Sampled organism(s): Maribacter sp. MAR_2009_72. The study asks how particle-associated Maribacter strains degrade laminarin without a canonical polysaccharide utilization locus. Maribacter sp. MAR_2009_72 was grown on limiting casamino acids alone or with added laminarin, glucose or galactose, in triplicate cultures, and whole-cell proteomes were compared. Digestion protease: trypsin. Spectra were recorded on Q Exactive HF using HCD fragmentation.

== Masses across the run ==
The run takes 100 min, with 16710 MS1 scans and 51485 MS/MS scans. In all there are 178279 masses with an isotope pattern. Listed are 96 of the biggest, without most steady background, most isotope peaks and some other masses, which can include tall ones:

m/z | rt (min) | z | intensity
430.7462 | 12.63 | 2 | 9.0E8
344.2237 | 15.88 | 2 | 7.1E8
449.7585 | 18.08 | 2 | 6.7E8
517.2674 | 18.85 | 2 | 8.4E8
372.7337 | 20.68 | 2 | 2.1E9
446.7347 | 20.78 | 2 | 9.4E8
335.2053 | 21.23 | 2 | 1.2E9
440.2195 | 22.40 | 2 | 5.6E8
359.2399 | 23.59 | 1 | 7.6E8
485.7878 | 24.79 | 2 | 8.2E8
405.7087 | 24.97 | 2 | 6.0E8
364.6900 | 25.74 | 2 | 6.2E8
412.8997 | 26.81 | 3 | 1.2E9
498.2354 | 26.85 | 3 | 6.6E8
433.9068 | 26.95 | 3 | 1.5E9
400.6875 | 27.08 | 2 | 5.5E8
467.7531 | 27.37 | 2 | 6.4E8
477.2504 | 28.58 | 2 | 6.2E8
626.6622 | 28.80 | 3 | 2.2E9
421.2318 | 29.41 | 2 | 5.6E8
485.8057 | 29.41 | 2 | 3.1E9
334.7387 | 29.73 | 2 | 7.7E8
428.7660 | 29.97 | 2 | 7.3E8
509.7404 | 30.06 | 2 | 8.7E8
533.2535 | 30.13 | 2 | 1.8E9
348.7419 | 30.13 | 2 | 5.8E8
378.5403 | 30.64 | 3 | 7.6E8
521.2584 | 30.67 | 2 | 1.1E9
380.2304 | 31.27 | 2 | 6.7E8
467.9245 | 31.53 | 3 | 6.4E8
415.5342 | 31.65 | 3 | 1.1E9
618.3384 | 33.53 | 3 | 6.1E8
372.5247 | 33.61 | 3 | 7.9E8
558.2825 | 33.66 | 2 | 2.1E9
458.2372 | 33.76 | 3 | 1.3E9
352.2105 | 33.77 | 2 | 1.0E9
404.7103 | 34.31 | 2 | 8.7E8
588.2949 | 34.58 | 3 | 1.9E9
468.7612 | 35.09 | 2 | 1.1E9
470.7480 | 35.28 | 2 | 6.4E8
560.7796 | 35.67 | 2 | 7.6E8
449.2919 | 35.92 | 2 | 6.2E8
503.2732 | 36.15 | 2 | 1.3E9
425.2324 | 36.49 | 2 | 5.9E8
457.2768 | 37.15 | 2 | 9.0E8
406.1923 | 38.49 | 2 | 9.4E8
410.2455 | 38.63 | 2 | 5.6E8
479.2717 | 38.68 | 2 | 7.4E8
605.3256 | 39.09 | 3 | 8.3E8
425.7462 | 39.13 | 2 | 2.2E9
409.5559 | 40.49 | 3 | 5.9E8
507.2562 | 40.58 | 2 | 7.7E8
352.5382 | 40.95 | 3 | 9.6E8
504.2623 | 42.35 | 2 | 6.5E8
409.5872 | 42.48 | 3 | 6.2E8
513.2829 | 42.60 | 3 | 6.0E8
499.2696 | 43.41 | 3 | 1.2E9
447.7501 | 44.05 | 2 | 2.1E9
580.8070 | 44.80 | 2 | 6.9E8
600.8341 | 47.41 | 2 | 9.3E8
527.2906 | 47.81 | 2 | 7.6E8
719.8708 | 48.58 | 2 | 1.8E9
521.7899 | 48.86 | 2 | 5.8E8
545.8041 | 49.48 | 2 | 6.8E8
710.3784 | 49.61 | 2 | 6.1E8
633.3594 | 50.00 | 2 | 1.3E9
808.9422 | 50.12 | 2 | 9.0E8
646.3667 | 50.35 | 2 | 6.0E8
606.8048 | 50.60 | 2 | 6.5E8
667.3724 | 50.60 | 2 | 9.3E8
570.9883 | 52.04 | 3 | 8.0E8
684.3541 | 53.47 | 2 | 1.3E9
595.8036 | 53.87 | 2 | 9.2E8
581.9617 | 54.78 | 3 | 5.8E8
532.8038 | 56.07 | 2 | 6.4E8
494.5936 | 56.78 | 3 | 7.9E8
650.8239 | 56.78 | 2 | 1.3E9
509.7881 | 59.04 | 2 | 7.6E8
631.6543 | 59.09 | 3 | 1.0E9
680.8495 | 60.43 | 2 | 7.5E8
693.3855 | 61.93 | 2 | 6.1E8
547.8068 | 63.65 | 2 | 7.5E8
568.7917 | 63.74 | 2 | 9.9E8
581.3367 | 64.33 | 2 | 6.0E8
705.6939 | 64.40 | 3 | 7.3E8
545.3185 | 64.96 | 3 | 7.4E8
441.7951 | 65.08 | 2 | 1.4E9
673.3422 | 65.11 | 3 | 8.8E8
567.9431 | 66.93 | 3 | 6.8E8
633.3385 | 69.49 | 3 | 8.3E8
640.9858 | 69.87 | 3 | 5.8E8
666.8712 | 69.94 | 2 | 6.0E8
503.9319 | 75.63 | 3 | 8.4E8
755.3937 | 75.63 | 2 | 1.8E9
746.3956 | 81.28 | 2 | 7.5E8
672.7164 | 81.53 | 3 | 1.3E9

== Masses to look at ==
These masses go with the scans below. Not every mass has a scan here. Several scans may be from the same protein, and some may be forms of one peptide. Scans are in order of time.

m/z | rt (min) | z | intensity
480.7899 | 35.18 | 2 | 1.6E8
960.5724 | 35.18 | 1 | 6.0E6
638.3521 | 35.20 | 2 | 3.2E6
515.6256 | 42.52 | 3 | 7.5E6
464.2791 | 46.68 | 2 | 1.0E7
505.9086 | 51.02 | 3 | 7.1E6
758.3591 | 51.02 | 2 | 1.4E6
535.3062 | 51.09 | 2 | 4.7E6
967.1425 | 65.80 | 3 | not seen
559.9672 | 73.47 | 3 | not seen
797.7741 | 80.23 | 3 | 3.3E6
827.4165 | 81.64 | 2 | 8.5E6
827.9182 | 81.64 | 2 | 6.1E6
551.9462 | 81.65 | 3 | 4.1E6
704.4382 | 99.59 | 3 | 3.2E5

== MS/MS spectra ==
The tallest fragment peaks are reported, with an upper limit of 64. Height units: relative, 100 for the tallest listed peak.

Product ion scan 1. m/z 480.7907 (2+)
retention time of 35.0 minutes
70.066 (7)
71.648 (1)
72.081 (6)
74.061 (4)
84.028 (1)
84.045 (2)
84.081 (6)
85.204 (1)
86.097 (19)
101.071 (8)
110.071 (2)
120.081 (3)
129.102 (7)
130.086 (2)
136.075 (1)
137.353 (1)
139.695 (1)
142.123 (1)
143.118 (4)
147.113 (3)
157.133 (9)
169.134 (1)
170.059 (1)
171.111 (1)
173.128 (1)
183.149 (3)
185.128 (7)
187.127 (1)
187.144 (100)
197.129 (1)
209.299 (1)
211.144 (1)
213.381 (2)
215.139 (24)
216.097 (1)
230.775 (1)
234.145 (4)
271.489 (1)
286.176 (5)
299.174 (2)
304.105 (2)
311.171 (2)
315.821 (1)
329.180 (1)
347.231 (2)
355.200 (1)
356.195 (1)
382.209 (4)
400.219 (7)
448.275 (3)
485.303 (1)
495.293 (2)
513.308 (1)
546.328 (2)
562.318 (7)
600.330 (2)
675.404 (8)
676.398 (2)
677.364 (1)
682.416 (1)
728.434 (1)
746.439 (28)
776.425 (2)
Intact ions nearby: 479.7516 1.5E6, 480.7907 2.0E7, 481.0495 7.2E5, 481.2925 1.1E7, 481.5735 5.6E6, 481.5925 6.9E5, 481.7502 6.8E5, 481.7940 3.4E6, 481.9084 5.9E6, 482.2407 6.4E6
Marked peaks:
147.113,y1 +K
234.145,y2 +S
347.231,y3 +L
448.275,y4 +T
562.318,y5 +N
675.404,y6 +I
746.439,y7 +A
215.139,b2 +TL
286.176,b3 +A
513.308,b5 +IN
129.102,y1-H2O
130.086,y1-NH3
728.434,y7-H2O
197.129,b2-H2O
495.293,b5-H2O
74.061,a1
187.144,a2
157.133,internal LA-CO
185.128,internal LA
216.097,internal NT
311.171,internal INT-H2O
329.180,internal INT
400.219,internal AINT
84.081,immonium K-NH3
86.097,immonium L/I
Match: TLAINTLSK
Estimated confidence: firm
Protein: MoxR-like ATPase (SAMN05192540_0954, A0A1H4KIN3, Maribacter dokdonensis)

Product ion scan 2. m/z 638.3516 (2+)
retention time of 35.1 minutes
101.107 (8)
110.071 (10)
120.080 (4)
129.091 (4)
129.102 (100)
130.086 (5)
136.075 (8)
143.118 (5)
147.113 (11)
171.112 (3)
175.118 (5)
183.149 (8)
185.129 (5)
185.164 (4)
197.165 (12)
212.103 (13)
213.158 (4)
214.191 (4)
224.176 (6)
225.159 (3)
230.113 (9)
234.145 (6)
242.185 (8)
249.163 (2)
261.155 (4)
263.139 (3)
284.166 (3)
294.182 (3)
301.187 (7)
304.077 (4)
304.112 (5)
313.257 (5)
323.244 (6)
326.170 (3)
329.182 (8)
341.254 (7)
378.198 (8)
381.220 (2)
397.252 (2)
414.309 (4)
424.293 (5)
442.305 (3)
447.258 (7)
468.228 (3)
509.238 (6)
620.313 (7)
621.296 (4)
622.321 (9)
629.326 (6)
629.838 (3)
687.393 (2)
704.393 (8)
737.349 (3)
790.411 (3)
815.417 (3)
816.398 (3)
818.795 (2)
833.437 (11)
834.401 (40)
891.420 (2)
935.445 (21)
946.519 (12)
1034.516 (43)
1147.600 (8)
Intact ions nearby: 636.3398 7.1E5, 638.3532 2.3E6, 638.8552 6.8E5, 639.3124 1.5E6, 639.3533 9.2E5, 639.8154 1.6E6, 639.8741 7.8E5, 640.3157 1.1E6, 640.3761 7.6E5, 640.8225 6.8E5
Marked peaks:
147.113,y1 +K
234.145,y2 +S
378.198,y4 +GS
509.238,y5 +M
622.321,y6 +I
737.349,y7 +D
834.401,y8 +P
935.445,y9 +T
468.228,y9++
1034.516,y10 +V
1147.600,y11 +I
242.185,b2 +KI
341.254,b3 +V
442.305,b4 +T
129.102,y1-H2O
130.086,y1-NH3
816.398,y8-H2O
224.176,b2-H2O
225.159,b2-NH3
323.244,b3-H2O
424.293,b4-H2O
101.107,a1
214.191,a2
313.257,a3
414.309,a4
629.838,prec-NH3++
185.164,internal IV-CO
213.158,internal IV
326.170,internal PDI
Match: KIVTPDIMGSSK
Estimated confidence: firm
Protein: a variant or close relative of 3-isopropylmalate dehydrogenase (SAMN05192545_1201, A0ABY0UA62, Maribacter dokdonensis)

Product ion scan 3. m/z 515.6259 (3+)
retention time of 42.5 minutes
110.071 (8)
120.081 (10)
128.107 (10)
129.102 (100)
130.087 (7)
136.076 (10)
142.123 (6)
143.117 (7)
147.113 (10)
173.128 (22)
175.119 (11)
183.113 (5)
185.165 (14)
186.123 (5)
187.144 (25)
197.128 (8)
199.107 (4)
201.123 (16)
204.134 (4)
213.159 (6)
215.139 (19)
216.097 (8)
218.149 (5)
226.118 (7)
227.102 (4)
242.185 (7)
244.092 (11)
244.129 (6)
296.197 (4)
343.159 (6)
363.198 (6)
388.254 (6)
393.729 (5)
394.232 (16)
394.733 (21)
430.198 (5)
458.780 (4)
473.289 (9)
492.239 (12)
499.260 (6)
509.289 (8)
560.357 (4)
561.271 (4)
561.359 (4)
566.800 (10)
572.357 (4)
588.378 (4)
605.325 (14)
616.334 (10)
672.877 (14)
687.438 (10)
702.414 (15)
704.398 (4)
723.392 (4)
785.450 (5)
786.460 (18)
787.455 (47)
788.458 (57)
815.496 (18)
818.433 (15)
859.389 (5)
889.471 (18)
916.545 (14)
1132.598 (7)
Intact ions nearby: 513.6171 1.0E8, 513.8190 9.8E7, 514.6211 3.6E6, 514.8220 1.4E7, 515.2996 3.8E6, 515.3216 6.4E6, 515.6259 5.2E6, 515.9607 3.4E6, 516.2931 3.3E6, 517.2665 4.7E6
Marked peaks:
175.119,y1 +R
363.198,y3 +TS
492.239,y4 +E
605.325,y5 +L
704.398,y6 +V
818.433,y7 +N
889.471,y8 +A
509.289,y9++ +K
1132.598,y10 +D
566.800,y10++
616.334,y11++ +V
672.877,y12++ +L
201.123,b2 +VT
183.113,b2-H2O
296.197,b3-H2O
173.128,a2
Match: VTLVDKANVLETSR
Estimated confidence: firm
Protein: 3-isopropylmalate dehydrogenase (SAMN05192545_1201, A0ABY0UA62, Maribacter dokdonensis)

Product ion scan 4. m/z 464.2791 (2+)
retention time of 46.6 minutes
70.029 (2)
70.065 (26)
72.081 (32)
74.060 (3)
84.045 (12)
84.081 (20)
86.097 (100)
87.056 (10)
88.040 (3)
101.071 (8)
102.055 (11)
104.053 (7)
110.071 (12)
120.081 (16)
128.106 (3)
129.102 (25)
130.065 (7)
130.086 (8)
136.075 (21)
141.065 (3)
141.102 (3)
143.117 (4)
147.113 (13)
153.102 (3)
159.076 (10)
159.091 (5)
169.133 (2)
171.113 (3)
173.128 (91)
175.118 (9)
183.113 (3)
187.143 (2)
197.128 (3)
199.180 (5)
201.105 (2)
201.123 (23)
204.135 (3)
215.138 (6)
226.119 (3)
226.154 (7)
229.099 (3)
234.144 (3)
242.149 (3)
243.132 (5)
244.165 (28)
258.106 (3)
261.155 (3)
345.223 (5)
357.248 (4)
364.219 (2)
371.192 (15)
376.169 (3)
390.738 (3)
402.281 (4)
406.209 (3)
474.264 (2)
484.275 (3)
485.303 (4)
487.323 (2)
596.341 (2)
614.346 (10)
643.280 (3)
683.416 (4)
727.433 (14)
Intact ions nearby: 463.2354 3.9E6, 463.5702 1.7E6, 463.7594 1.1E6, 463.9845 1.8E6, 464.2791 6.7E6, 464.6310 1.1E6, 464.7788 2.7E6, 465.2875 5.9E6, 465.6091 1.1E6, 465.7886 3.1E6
Marked peaks:
147.113,y1 +K
244.165,y2 +P
357.248,y3 +L
485.303,y4 +Q
614.346,y5 +E
727.433,y6 +L
364.219,y6++
201.123,b2 +SL
129.102,y1-H2O
130.086,y1-NH3
226.154,y2-H2O
596.341,y5-H2O
183.113,b2-H2O
173.128,a2
215.138,internal LE-CO
242.149,internal QL
243.132,internal LE
258.106,internal EQ
371.192,internal LEQ
484.275,internal LLEQ
70.065,immonium P
84.045,immonium E-H2O
84.081,immonium K-NH3
86.097,immonium L/I
101.071,immonium Q
102.055,immonium E
Match: SLLEQLPK
Estimated confidence: firm

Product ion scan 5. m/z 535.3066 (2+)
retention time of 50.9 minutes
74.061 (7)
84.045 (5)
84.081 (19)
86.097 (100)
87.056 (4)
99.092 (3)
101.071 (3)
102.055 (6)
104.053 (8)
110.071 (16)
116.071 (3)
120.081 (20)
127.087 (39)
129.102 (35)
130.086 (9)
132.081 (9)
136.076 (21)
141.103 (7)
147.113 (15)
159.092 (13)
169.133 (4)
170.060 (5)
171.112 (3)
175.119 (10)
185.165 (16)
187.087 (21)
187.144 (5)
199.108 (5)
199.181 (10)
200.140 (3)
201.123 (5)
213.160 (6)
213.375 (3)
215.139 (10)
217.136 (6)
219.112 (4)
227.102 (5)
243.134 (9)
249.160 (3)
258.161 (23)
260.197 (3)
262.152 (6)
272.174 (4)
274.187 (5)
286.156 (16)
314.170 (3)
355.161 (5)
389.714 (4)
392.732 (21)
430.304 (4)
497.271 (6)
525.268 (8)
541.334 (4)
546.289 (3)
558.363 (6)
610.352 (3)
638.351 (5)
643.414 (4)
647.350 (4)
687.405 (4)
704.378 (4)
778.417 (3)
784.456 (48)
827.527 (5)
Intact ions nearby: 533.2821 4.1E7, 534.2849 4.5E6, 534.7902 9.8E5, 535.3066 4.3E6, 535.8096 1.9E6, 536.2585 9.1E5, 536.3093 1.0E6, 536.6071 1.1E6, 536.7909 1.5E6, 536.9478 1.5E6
Marked peaks:
147.113,y1 +K
260.197,y2 +L
430.304,y4 +GL
558.363,y5 +Q
687.405,y6 +E
784.456,y7 +P
392.732,y7++
286.156,b2 +VW
129.102,y1-H2O
130.086,y1-NH3
541.334,y5-NH3
258.161,a2
355.161,internal PEQ
525.268,internal PEQGL
638.351,internal PEQGLL
84.045,immonium E-H2O
84.081,immonium K-NH3
86.097,immonium L/I
101.071,immonium Q
102.055,immonium E
159.092,immonium W
Match: VWPEQGLLK
Estimated confidence: firm
Protein: 3-isopropylmalate dehydrogenase (SAMN05192545_1201, A0ABY0UA62, Maribacter dokdonensis)

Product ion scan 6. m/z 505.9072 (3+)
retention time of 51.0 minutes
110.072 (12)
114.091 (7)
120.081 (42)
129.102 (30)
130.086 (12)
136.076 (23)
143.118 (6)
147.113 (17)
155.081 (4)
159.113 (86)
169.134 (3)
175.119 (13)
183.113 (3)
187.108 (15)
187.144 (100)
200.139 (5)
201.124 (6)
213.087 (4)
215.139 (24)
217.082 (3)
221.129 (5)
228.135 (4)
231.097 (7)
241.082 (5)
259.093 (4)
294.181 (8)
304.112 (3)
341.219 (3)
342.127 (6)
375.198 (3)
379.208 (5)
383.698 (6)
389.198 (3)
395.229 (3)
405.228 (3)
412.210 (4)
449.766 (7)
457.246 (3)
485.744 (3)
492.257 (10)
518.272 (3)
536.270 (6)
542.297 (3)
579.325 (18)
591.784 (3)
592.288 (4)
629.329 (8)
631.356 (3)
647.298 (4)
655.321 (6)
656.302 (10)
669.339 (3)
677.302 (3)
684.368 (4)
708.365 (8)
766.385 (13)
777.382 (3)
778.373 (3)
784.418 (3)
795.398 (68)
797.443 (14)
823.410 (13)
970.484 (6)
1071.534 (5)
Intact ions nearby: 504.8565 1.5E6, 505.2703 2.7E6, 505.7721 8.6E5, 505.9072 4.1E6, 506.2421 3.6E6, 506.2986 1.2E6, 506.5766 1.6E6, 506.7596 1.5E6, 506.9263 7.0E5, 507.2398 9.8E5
Marked peaks:
147.113,y1 +K
294.181,y2 +F
395.229,y3 +T
542.297,y4 +F
629.329,y5 +S
766.385,y6 +H
383.698,y6++
823.410,y7 +G
412.210,y7++
970.484,y8 +F
485.744,y8++
1071.534,y9 +T
536.270,y9++
187.108,b2 +SV
129.102,y1-H2O
130.086,y1-NH3
591.784,y10-H2O++
656.302,y11-H2O++
159.113,a2
110.072,immonium H
120.081,immonium F
592.288,y10-H2O++ M+1
Match: SVEETFGHSFTFK
Estimated confidence: firm
Protein: 3-isopropylmalate dehydrogenase (SAMN05192545_1201, A0ABY0UA62, Maribacter dokdonensis)

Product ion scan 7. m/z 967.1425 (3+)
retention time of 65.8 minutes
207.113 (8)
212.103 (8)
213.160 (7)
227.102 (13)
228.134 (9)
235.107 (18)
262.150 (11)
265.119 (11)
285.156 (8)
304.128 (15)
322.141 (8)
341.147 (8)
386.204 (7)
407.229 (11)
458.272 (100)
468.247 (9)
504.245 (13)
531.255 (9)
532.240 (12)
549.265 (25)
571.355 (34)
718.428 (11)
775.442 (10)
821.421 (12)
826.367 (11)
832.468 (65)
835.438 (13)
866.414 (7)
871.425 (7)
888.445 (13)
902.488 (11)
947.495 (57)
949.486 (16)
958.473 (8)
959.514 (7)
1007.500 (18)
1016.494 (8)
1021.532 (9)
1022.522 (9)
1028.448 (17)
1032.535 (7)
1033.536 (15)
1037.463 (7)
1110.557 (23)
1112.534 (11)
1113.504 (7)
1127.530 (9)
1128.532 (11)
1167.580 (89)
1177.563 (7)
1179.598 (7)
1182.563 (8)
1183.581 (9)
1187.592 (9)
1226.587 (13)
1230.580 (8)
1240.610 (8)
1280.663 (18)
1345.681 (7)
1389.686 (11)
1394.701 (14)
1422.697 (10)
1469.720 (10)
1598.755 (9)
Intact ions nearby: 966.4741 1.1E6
Marked peaks:
262.150,y2 +SR
458.272,y4 +PV
571.355,y5 +L
718.428,y6 +F
775.442,y7 +G
832.468,y8 +G
947.495,y9 +D
1110.557,y10 +Y
1167.580,y11 +G
1280.663,y12 +L
1394.701,y13 +N
265.119,b2 +YT
322.141,b3 +G
549.265,b5 +LN
888.445,b8 +PEI
1016.494,b9 +Q
304.128,b3-H2O
531.255,b5-H2O
532.240,b5-NH3
871.425,b8-NH3
212.103,internal NP
227.102,internal PE
228.134,internal LN
285.156,internal GLN
341.147,internal NPE
386.204,internal TGLN
468.247,internal PEIQ
Match: YTGLNPEIQTGNNTNLGYDGGFLPVSR selected as M+2
Estimated confidence: fair
Close rivals: YTGLNPEIQTGN[Deamidated]NTNLGYDGGFLPVSR selected as M+1, speculative; YTGLNPEIQTGNN[Deamidated]TNLGYDGGFLPVSR selected as M+1, speculative
The extra dalton could be deamidation or an isotope peak.

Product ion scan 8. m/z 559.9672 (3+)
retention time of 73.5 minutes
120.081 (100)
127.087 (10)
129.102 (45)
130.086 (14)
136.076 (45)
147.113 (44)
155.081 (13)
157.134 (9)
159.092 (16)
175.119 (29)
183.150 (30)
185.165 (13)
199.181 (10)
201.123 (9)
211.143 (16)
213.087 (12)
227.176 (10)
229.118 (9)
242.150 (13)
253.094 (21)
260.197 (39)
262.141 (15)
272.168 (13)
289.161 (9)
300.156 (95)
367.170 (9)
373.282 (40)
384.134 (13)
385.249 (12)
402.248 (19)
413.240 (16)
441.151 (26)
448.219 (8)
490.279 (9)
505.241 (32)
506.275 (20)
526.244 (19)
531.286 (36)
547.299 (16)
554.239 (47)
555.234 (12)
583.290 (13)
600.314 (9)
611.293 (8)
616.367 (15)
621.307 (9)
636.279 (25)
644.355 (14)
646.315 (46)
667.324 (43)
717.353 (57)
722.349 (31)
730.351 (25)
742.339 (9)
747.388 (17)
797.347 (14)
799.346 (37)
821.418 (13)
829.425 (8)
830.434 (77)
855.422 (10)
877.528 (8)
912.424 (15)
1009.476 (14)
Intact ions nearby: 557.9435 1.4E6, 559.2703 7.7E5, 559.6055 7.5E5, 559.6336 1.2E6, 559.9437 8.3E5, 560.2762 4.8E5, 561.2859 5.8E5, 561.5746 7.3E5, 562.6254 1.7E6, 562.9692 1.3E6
Marked peaks:
175.119,y1 +R
289.161,y2 +N
402.248,y3 +I
531.286,y4 +E
646.315,y5 +D
717.353,y6 +A
830.434,y7 +L
155.081,b2 +GP
600.314,b6
747.388,b7 +F
583.290,b6-NH3
730.351,b7-NH3
829.425,b8-NH3
127.087,a2
300.156,internal LAD
120.081,immonium F
Match: GPIFANFVLADEINR selected as M+2
Estimated confidence: firm
Protein: MoxR-like ATPase (SAMN05192540_0954, A0A1H4KIN3, Maribacter dokdonensis)

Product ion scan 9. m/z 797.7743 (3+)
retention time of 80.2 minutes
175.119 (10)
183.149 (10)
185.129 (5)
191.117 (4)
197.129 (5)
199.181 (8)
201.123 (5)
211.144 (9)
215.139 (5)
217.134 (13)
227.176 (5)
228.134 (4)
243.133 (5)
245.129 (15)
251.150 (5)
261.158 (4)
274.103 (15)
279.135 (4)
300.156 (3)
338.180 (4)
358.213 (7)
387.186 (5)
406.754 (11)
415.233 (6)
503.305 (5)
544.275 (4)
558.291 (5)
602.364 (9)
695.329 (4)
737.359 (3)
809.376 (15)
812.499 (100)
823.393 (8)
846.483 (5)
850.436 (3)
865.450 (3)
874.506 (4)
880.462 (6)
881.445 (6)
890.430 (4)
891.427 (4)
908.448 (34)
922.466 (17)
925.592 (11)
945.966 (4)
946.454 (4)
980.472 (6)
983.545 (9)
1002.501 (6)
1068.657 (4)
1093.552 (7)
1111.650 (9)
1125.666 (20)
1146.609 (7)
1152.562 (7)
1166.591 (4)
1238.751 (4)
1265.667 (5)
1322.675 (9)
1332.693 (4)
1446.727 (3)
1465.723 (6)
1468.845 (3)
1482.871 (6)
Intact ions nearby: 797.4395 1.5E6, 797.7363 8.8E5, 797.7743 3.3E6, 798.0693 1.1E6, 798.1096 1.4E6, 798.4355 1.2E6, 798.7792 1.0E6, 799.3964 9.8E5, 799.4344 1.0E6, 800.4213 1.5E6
Marked peaks: nothing assigned
Match: unassigned

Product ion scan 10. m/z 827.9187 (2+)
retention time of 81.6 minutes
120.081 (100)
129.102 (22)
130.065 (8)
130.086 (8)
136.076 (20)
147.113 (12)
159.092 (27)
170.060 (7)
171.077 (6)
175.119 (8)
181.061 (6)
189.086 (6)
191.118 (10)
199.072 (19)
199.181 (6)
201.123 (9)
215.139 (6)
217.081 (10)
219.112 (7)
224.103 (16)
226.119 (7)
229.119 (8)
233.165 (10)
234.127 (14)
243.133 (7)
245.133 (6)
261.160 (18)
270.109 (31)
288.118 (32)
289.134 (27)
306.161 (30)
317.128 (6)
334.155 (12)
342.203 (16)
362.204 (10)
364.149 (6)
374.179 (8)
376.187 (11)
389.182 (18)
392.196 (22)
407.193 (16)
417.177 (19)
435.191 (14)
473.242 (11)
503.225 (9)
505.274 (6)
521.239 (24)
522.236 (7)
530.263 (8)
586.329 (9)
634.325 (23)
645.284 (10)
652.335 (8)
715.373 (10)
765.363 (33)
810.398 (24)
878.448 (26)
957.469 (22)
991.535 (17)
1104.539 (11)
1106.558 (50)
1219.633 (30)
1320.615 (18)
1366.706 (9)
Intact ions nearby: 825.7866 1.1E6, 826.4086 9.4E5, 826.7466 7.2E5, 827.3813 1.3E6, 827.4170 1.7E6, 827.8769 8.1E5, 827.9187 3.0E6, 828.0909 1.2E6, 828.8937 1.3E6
Marked peaks:
147.113,y1 +K
261.160,y2 +N
392.196,y3 +M
521.239,y4 +E
634.325,y5 +L
765.363,y6 +M
878.448,y7 +L
991.535,y8 +L
1106.558,y9 +D
1219.633,y10 +I
1366.706,y11 +F
217.081,b2 +ES
288.118,b3 +A
435.191,b4 +F
129.102,y1-H2O
130.086,y1-NH3
503.225,y4-H2O
199.072,b2-H2O
270.109,b3-H2O
417.177,b4-H2O
530.263,b5-H2O
645.284,b6-H2O
189.086,a2
407.193,a4
191.118,internal AF-CO
201.123,internal ID-CO
215.139,internal LE-CO
219.112,internal AF
229.119,internal ID
243.133,internal LE
245.133,internal LM
342.203,internal IDL
376.187,internal FID
473.242,internal DLLM
120.081,immonium F
Match: ESAFIDLLMLEMNK selected as M+1
Estimated confidence: firm
Protein: MoxR-like ATPase (SAMN05192540_0954, A0A1H4KIN3, Maribacter dokdonensis)

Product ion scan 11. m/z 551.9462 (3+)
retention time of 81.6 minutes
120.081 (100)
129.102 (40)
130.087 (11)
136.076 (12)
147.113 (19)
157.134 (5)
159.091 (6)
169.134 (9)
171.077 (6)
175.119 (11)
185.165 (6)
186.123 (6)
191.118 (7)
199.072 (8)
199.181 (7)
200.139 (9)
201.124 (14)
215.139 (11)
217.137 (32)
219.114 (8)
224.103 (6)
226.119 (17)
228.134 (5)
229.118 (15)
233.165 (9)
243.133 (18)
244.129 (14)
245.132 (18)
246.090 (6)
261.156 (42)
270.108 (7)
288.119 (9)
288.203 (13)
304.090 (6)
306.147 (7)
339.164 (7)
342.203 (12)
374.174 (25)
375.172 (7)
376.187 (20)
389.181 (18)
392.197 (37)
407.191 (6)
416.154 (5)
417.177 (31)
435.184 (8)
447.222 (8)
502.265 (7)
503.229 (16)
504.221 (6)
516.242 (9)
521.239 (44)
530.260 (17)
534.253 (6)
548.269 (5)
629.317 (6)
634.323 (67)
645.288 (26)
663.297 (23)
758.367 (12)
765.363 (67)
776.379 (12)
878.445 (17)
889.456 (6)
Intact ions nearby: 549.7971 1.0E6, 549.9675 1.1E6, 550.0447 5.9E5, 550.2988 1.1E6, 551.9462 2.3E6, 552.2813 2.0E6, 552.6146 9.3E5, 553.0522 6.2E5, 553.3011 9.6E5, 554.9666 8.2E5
Marked peaks:
147.113,y1 +K
261.156,y2 +N
392.197,y3 +M
521.239,y4 +E
634.323,y5 +L
765.363,y6 +M
878.445,y7 +L
288.119,b3 +ESA
435.184,b4 +F
548.269,b5 +I
663.297,b6 +D
776.379,b7 +L
889.456,b8 +L
129.102,y1-H2O
130.087,y1-NH3
244.129,y2-NH3
375.172,y3-NH3
503.229,y4-H2O
199.072,b2-H2O
270.108,b3-H2O
417.177,b4-H2O
530.260,b5-H2O
645.288,b6-H2O
758.367,b7-H2O
407.191,a4
191.118,internal AF-CO
201.124,internal ID-CO
215.139,internal LE-CO
217.137,internal LM-CO
219.114,internal AF
229.118,internal ID
243.133,internal LE
245.132,internal LM
246.090,internal MN
306.147,internal SAF
342.203,internal IDL
374.174,internal MLE
376.187,internal FID
447.222,internal AFID
120.081,immonium F
Match: ESAFIDLLMLEMNK
Estimated confidence: firm
Protein: MoxR-like ATPase (SAMN05192540_0954, A0A1H4KIN3, Maribacter dokdonensis)

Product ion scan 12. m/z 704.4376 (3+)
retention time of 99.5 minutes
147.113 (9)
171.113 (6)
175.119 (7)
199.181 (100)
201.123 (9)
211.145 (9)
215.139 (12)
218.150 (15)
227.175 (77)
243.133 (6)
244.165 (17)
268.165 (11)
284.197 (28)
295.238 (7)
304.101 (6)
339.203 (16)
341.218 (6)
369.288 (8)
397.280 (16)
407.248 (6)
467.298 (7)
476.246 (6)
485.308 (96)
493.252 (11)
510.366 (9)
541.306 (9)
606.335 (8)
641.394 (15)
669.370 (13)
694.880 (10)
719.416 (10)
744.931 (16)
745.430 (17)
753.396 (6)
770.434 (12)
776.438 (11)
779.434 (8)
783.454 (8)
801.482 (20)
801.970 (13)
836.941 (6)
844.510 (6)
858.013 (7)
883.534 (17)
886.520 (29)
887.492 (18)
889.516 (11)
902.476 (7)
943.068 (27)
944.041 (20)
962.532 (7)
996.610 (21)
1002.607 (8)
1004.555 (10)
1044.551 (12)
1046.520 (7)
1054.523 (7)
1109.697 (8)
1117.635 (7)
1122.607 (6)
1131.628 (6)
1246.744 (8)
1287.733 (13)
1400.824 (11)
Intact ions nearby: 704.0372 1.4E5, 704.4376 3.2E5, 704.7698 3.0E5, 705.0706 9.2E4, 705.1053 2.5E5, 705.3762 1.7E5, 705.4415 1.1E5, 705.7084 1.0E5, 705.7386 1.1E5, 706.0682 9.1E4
Marked peaks:
147.113,y1 +K
218.150,y2 +A
485.308,y5 +PGL
641.394,y7 +GV
770.434,y8 +E
883.534,y9 +L
996.610,y10 +L
1109.697,y11 +I
1246.744,y12 +H
744.931,y15++ +GQG
801.482,y16++ +L
858.013,y17++ +L
886.520,y18++ +G
943.068,y19++ +I
227.175,b2 +LL
397.280,b4 +IG
510.366,b5 +L
1002.607,b10
201.123,y2-NH3
199.181,a2
369.288,a4
171.113,internal IG
215.139,internal LE-CO
243.133,internal LE
268.165,internal PGL
284.197,internal LIG
339.203,internal PGLA
341.218,internal GLLG
745.430,y15++ M+1
Match: LLIGLLGQGHILLEGVPGLAK
Estimated confidence: firm
Protein: MoxR-like ATPase (SAMN05192540_0954, A0A1H4KIN3, Maribacter dokdonensis)
Looks chimeric with: RGDIVQIFDIEAYITNNK, 3+, precursor 703.70. Ions: y4 476.246, b5 541.306, b6 669.370, b9 1044.551

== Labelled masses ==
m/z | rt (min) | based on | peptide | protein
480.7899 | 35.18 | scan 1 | TLAINTLSK | MoxR-like ATPase (A0A1H4KIN3)
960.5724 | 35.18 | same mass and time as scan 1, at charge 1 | TLAINTLSK | MoxR-like ATPase (A0A1H4KIN3)
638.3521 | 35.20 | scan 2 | KIVTPDIMGSSK | a variant or close relative of 3-isopropylmalate dehydrogenase (A0ABY0UA62)
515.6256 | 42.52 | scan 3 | VTLVDKANVLETSR | 3-isopropylmalate dehydrogenase (A0ABY0UA62)
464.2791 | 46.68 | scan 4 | SLLEQLPK | -
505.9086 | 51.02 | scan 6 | SVEETFGHSFTFK | 3-isopropylmalate dehydrogenase (A0ABY0UA62)
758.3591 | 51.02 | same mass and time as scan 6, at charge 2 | SVEETFGHSFTFK | 3-isopropylmalate dehydrogenase (A0ABY0UA62)
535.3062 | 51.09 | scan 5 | VWPEQGLLK | 3-isopropylmalate dehydrogenase (A0ABY0UA62)
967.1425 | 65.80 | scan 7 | YTGLNPEIQTGNNTNLGYDGGFLPVSR selected as M+2 (uncertain) | -
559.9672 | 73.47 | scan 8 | GPIFANFVLADEINR selected as M+2 | MoxR-like ATPase (A0A1H4KIN3)
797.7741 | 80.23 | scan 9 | no label | -
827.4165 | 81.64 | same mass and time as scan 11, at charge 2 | ESAFIDLLMLEMNK | MoxR-like ATPase (A0A1H4KIN3)
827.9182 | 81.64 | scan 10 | ESAFIDLLMLEMNK selected as M+1 | MoxR-like ATPase (A0A1H4KIN3)
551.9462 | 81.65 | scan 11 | ESAFIDLLMLEMNK | MoxR-like ATPase (A0A1H4KIN3)
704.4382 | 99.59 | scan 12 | LLIGLLGQGHILLEGVPGLAK | MoxR-like ATPase (A0A1H4KIN3)

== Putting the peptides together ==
- Scans 1, 8, 10, 11 and 12: 4 peptides of MoxR-like ATPase (SAMN05192540_0954, A0A1H4KIN3, Maribacter dokdonensis). These scans cover residues 19-32, 44-73 and 111-125 of its 333 residues.
- Scans 2, 3, 5 and 6: 4 peptides of 3-isopropylmalate dehydrogenase (SAMN05192545_1201, A0ABY0UA62, Maribacter dokdonensis) or of its close relatives.